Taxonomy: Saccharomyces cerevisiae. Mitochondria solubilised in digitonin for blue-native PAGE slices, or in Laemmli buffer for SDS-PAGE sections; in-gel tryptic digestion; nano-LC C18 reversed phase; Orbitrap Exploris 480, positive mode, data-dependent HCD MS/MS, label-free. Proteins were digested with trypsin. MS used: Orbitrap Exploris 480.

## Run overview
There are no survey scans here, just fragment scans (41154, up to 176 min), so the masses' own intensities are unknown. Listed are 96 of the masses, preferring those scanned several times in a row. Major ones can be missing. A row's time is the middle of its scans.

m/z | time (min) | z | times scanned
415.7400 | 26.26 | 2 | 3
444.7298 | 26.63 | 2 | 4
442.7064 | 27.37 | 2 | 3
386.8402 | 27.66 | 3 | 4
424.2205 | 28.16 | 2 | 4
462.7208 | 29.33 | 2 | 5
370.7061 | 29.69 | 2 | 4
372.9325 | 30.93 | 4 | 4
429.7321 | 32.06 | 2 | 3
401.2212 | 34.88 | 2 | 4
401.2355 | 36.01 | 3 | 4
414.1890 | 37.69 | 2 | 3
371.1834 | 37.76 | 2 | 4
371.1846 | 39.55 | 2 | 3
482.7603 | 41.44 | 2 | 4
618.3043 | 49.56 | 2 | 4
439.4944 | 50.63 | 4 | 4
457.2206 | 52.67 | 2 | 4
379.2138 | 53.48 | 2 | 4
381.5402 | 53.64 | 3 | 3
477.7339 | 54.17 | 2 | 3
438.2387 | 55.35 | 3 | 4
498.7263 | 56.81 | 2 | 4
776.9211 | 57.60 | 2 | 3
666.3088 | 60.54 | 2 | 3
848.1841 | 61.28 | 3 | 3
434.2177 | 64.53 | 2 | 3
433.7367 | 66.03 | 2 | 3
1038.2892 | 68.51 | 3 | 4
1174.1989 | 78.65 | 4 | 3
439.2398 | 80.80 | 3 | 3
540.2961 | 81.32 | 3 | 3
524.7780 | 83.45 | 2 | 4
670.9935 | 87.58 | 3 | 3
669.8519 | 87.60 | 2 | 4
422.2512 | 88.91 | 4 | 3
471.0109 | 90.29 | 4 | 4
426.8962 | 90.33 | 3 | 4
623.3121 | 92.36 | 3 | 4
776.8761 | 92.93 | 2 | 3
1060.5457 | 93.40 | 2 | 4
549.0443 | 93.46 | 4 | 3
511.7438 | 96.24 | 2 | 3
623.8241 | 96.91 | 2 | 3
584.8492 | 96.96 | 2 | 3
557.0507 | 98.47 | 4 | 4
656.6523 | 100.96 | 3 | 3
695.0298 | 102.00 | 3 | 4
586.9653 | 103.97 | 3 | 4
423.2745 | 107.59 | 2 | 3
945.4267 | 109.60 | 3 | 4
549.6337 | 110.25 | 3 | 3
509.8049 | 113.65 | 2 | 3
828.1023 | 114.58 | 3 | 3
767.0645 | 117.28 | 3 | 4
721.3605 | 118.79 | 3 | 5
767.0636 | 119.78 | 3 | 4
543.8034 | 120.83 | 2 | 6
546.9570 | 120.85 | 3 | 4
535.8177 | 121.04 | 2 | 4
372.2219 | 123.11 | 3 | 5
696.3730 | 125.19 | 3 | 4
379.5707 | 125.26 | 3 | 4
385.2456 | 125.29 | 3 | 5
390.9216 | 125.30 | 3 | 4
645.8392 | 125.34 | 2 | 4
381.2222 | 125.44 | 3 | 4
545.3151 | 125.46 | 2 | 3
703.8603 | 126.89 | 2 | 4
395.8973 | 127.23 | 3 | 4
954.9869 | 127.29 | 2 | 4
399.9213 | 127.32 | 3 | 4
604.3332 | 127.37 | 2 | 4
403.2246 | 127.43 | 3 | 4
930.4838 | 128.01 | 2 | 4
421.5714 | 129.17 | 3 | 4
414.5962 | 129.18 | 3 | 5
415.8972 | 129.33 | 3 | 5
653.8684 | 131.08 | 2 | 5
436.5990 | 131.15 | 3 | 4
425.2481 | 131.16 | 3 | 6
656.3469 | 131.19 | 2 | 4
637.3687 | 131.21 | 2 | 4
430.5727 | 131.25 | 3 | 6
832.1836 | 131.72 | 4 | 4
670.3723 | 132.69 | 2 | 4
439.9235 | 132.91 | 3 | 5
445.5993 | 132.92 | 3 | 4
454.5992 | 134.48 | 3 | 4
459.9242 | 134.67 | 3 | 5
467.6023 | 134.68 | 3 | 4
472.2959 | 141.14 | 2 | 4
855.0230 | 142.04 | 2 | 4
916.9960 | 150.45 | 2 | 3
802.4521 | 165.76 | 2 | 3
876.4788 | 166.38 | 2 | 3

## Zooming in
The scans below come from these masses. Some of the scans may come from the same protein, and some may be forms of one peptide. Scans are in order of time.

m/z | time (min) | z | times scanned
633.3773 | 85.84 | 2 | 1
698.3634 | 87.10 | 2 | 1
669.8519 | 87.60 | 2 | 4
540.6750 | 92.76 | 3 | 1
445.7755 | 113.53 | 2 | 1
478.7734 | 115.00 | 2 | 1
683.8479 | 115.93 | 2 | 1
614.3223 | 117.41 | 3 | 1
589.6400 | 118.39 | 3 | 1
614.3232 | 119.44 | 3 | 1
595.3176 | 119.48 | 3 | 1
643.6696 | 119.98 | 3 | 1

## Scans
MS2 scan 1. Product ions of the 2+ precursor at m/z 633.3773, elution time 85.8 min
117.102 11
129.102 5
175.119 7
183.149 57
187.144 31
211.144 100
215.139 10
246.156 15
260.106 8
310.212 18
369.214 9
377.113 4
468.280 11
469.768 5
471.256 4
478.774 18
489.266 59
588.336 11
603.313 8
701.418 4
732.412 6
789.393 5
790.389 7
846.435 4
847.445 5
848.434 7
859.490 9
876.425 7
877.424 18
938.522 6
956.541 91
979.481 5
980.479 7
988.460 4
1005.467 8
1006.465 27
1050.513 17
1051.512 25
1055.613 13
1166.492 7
Labelled peaks: 489.266 y5; 588.336 y6; 701.418 y7; 859.490 y9; 956.541 y10; 478.774 y10++; 1055.613 y11; 211.144 b2; 310.212 b3; 129.102 y1-H2O; 471.256 y5-H2O; 938.522 y10-H2O; 469.768 y10-H2O++; 183.149 a2; 187.144 internal TI-CO; 215.139 internal TI; 369.214 internal PGTI; 468.280 internal PGTIV
Peptide: PIVPGTIVPSGTK
Confidence: very strong
From: Probable 2-methylcitrate dehydratase (PDH1, Q12428)

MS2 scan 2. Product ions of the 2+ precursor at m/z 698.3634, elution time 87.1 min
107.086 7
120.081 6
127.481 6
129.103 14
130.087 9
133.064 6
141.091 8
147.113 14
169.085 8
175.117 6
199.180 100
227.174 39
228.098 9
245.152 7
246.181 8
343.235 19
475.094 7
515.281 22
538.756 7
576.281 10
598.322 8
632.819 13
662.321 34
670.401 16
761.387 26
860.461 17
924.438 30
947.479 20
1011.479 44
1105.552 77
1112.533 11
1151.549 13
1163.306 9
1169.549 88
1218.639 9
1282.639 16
Labelled peaks: 147.113 y1; 246.181 y2; 343.235 y3; 515.281 y4; 662.321 y5; 761.387 y6; 924.438 y7; 1011.479 y8; 1112.533 y9; 1169.549 y10; 1282.639 y11; 227.174 b2; 129.103 y1-H2O; 130.087 y1-NH3; 598.322 y5-CH4SO; 947.479 y8-CH4SO; 1105.552 y10-CH4SO; 1151.549 y10-H2O; 576.281 y10-H2O++; 1218.639 y11-CH4SO; 632.819 y11-H2O++; 199.180 a2
Peptide: ILGTSYVM[Oxidation]D[Carbamidomethyl]PVK
Confidence: moderate
From: Probable 2-methylcitrate dehydratase (PDH1, Q12428), if the peptide is right

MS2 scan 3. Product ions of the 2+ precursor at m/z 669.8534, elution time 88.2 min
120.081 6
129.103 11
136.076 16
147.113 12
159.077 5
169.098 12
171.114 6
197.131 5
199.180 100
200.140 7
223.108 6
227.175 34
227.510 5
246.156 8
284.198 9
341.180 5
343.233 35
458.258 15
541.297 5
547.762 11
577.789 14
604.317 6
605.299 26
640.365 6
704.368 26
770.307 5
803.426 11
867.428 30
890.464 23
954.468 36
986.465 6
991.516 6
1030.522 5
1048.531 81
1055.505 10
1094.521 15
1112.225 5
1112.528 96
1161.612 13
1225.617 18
Labelled peaks: 147.113 y1; 343.233 y3; 458.258 y4; 605.299 y5; 704.368 y6; 867.428 y7; 954.468 y8; 1055.505 y9; 1112.528 y10; 1225.617 y11; 227.175 b2; 284.198 b3; 129.103 y1-H2O; 541.297 y5-CH4SO; 640.365 y6-CH4SO; 803.426 y7-CH4SO; 890.464 y8-CH4SO; 991.516 y9-CH4SO; 1048.531 y10-CH4SO; 1094.521 y10-H2O; 547.762 y10-H2O++; 1161.612 y11-CH4SO; 604.317 y11-H2O++; 199.180 a2; 159.077 internal GT; 171.114 internal LG; 136.076 imm(Y)
Peptide: ILGTSYVM[Oxidation]DPVK
Confidence: very strong
From: Probable 2-methylcitrate dehydratase (PDH1, Q12428)

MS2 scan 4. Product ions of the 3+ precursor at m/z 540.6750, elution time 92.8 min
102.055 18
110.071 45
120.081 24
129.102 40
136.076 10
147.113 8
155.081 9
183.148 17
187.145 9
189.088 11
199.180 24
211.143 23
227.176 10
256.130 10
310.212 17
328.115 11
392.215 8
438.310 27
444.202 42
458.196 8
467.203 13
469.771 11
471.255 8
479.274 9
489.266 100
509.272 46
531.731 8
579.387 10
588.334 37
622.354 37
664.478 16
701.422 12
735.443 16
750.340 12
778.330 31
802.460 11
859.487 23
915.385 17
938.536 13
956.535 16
Compared with scan 1, this peptide measures about 354.26 Da heavier. The peaks in common include scan 1's y5, y6, y7, y9 and y10. Moved by the same mass: that scan's b3 to 664.478 (b6 here).
Labelled peaks: 147.113 y1; 392.215 y4; 489.266 y5; 588.334 y6; 701.422 y7; 802.460 y8; 859.487 y9; 956.535 y10; 227.176 b2; 664.478 b6; 129.102 y1-H2O; 471.255 y5-H2O; 938.536 y10-H2O; 469.771 y10-H2O++; 199.180 a2; 256.130 internal PGT; 310.212 internal PIV; 438.310 internal KPIV
Peptide: IIKPIVPGTIVPSGTK
Confidence: very strong
From: Probable 2-methylcitrate dehydratase (PDH1, Q12428)

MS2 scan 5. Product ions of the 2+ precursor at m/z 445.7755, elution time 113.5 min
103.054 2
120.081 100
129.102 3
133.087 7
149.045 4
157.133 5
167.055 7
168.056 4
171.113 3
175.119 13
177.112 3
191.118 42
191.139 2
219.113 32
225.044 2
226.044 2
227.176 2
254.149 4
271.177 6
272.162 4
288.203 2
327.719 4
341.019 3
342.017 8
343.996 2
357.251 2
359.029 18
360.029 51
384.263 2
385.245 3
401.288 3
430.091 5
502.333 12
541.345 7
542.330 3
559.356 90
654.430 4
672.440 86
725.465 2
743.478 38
Labelled peaks: 175.119 y1; 288.203 y2; 401.288 y3; 502.333 y4; 559.356 y5; 672.440 y6; 743.478 y7; 219.113 b2; 271.177 y2-NH3; 384.263 y3-NH3; 541.345 y5-H2O; 542.330 y5-NH3; 654.430 y6-H2O; 327.719 y6-H2O++; 725.465 y7-H2O; 191.118 a2; 171.113 internal IG; 227.176 internal LI; 254.149 internal IGT-H2O; 272.162 internal IGT; 385.245 internal IGTL; 120.081 imm(F)
Peptide: FAIGTLIR
Confidence: very strong
From: Probable 2-methylcitrate dehydratase (PDH1, Q12428)

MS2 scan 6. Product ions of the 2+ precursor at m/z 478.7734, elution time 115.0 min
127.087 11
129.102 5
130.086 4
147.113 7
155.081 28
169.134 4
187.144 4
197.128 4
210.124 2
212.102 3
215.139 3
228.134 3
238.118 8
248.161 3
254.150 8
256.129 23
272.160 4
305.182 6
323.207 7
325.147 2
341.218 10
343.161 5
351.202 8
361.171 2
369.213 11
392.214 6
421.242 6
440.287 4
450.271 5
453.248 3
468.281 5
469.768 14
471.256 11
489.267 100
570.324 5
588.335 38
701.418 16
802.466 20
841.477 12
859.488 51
Against scan 1, the neutral mass is about 309.21 Da lighter. Recurring here: that scan's y5, y6, y7 and y9.
Labelled peaks: 147.113 y1; 248.161 y2; 305.182 y3; 392.214 y4; 489.267 y5; 588.335 y6; 701.418 y7; 802.466 y8; 859.488 y9; 155.081 b2; 256.129 b3; 369.213 b4; 468.281 b5; 129.102 y1-H2O; 130.086 y1-NH3; 471.256 y5-H2O; 570.324 y6-H2O; 841.477 y9-H2O; 421.242 y9-H2O++; 238.118 b3-H2O; 351.202 b4-H2O; 450.271 b5-H2O; 127.087 a2; 228.134 a3; 341.218 a4; 440.287 a5; 469.768 p-H2O++; 169.134 internal VP-CO; 187.144 internal TI-CO; 197.128 internal VP; 215.139 internal TI; 254.150 internal GTI-H2O; 272.160 internal GTI; 343.161 internal PSGT
Peptide: PGTIVPSGTK
Confidence: very strong
From: Probable 2-methylcitrate dehydratase (PDH1, Q12428)

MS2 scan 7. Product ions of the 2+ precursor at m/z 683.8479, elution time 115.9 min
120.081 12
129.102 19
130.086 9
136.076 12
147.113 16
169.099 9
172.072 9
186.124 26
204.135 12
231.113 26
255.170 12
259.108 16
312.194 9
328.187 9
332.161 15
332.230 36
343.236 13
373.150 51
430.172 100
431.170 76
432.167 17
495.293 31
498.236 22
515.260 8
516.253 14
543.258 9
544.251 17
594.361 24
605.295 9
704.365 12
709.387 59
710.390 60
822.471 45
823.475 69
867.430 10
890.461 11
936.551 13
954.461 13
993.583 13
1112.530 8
Labelled peaks: 147.113 y1; 343.236 y3; 605.295 y5; 704.365 y6; 867.430 y7; 954.461 y8; 1112.530 y10; 255.170 b2; 312.194 b3; 129.102 y1-H2O; 130.086 y1-NH3; 890.461 y8-CH4SO; 136.076 imm(Y)
Peptide: [Formyl]-ILGTSYVM[Oxidation]DPVK
Confidence: weak
From: Probable 2-methylcitrate dehydratase (PDH1, Q12428), if the peptide is right

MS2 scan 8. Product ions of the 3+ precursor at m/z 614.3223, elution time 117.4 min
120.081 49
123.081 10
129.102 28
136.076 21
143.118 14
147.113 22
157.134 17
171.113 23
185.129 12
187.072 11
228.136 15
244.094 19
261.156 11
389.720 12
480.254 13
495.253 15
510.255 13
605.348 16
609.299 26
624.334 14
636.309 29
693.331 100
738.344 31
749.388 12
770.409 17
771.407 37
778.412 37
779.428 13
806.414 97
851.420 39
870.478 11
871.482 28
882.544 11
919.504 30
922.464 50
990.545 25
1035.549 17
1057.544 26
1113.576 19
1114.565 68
Labelled peaks: 147.113 y1; 261.156 y2; 495.253 y4; 609.299 y5; 738.344 y6; 851.420 y7; 922.464 y8; 1035.549 y9; 636.309 b5; 693.331 b6; 806.414 b7; 919.504 b8; 990.545 b9; 129.102 y1-H2O; 779.428 y14-H2O++; 143.118 internal GI-CO; 157.134 internal IA-CO; 171.113 internal GI; 185.129 internal IA; 244.094 internal EN; 120.081 imm(F)
Peptide: AH[Carbamidomethyl]EIQGIIALENSFNK
Confidence: weak
Other possibilities: [Carbamidomethyl]-AHEIQGIIALENSFNK, very weak; AHE[Carbamidomethyl]IQGIIALENSFNK, very weak
From: Probable 2-methylcitrate dehydratase (PDH1, Q12428), if the peptide is right

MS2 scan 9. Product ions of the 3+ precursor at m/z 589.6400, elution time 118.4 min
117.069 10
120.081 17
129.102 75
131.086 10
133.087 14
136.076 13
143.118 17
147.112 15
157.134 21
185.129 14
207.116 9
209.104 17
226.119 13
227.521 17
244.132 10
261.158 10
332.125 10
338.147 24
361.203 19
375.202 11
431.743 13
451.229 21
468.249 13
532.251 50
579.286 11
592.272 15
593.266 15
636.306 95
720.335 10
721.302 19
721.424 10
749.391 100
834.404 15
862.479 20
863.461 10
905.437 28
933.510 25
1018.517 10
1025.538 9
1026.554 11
Labelled peaks: 147.112 y1; 261.158 y2; 592.272 y5; 721.302 y6; 834.404 y7; 905.437 y8; 1018.517 y9; 209.104 b2; 338.147 b3; 451.229 b4; 226.119 b4++; 579.286 b5; 636.306 b6; 749.391 b7; 375.202 b7++; 862.479 b8; 431.743 b8++; 933.510 b9; 129.102 y1-H2O; 244.132 y2-NH3; 157.134 internal IA-CO; 185.129 internal IA; 332.125 internal N[Ammonia-loss]SF; 120.081 imm(F)
Peptide: AHEIQGIIALEN[Ammonia-loss]SFNK
Confidence: moderate
Other possibilities: AHEIQGIIALENSFN[Ammonia-loss]K, very weak
From: Probable 2-methylcitrate dehydratase (PDH1, Q12428), if the peptide is right

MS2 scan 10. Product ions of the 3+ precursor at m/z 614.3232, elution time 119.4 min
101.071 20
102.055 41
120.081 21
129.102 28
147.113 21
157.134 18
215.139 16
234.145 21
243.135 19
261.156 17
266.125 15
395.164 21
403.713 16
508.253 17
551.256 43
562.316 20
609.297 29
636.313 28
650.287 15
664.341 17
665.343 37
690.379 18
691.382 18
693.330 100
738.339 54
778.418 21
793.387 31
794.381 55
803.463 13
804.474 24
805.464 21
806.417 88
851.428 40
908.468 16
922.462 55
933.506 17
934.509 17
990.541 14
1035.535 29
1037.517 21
Labelled peaks: 147.113 y1; 261.156 y2; 609.297 y5; 738.339 y6; 851.428 y7; 922.462 y8; 1035.535 y9; 266.125 b2; 395.164 b3; 508.253 b4; 636.313 b5; 693.330 b6; 806.417 b7; 403.713 b7++; 990.541 b9; 129.102 y1-H2O; 665.343 b12-NH3++; 778.418 a7; 215.139 internal EI-CO; 243.135 internal EI; 101.071 imm(Q); 102.055 imm(E); 120.081 imm(F)
Peptide: AH[Carbamidomethyl]EIQGIIALENSFNK
Confidence: weak
Other possibilities: [Carbamidomethyl]-AHEIQGIIALENSFNK, very weak
From: Probable 2-methylcitrate dehydratase (PDH1, Q12428), if the peptide is right

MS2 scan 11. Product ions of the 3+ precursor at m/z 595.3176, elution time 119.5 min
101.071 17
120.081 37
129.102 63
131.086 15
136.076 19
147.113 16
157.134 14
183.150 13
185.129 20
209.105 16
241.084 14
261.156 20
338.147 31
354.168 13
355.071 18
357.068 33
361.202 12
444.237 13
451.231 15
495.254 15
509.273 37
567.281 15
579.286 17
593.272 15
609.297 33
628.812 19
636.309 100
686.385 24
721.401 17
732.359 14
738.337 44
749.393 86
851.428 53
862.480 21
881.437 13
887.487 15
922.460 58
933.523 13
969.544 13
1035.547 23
Labelled peaks: 147.113 y1; 261.156 y2; 495.254 y4; 609.297 y5; 738.337 y6; 851.428 y7; 922.460 y8; 1035.547 y9; 209.105 b2; 338.147 b3; 451.231 b4; 579.286 b5; 636.309 b6; 749.393 b7; 862.480 b8; 933.523 b9; 129.102 y1-H2O; 509.273 y9-H2O++; 732.359 b7-NH3; 721.401 a7; 157.134 internal IA-CO; 185.129 internal IA; 101.071 imm(Q); 120.081 imm(F)
Peptide: AHEIQGIIALENSFNK
Confidence: very strong
From: Probable 2-methylcitrate dehydratase (PDH1, Q12428)

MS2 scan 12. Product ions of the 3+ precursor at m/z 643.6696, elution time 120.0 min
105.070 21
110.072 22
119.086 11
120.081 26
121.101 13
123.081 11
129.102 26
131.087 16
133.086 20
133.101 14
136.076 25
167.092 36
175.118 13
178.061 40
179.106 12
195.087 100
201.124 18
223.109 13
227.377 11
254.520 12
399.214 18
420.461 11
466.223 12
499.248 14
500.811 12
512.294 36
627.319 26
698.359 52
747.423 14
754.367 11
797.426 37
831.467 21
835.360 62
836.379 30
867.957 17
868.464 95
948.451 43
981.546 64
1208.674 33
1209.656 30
Labelled peaks: 175.118 y1; 512.294 y4; 627.319 y5; 698.359 y6; 797.426 y7; 399.214 y7++; 868.464 y8; 981.546 y9; 1208.674 y12; 867.957 y17++; 195.087 b2; 835.360 b9; 948.451 b10; 167.092 a2; 201.124 internal LS; 110.072 imm(H)
Peptide: GHPSDNLGGILAVADHLSR
Confidence: very strong
From: Probable 2-methylcitrate dehydratase (PDH1, Q12428)

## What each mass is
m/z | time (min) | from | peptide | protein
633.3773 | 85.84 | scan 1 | PIVPGTIVPSGTK | PDH1
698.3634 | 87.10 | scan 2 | ILGTSYVM[Oxidation]D[Carbamidomethyl]PVK (uncertain) | PDH1, if the peptide is right
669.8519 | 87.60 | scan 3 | ILGTSYVM[Oxidation]DPVK | PDH1
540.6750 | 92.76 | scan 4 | IIKPIVPGTIVPSGTK | PDH1
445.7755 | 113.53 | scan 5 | FAIGTLIR | PDH1
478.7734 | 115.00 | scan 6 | PGTIVPSGTK | PDH1
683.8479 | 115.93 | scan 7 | [Formyl]-ILGTSYVM[Oxidation]DPVK (only a guess) | PDH1, if the peptide is right
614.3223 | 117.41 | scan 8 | AH[Carbamidomethyl]EIQGIIALENSFNK (only a guess) | PDH1, if the peptide is right
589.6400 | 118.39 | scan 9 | AHEIQGIIALEN[Ammonia-loss]SFNK (uncertain) | PDH1, if the peptide is right
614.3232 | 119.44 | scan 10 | AH[Carbamidomethyl]EIQGIIALENSFNK (uncertain) | PDH1, if the peptide is right
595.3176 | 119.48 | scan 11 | AHEIQGIIALENSFNK | PDH1
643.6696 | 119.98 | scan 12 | GHPSDNLGGILAVADHLSR | PDH1

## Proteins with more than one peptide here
- Scans 1, 3, 4, 5, 6, 11 and 12: 7 peptides of Probable 2-methylcitrate dehydratase (PDH1, Q12428). These scans cover residues 85-112, 115-122, 136-154 and 179-194 of its 516 residues. Scans 2, 7, 8, 9 and 10 may belong here too.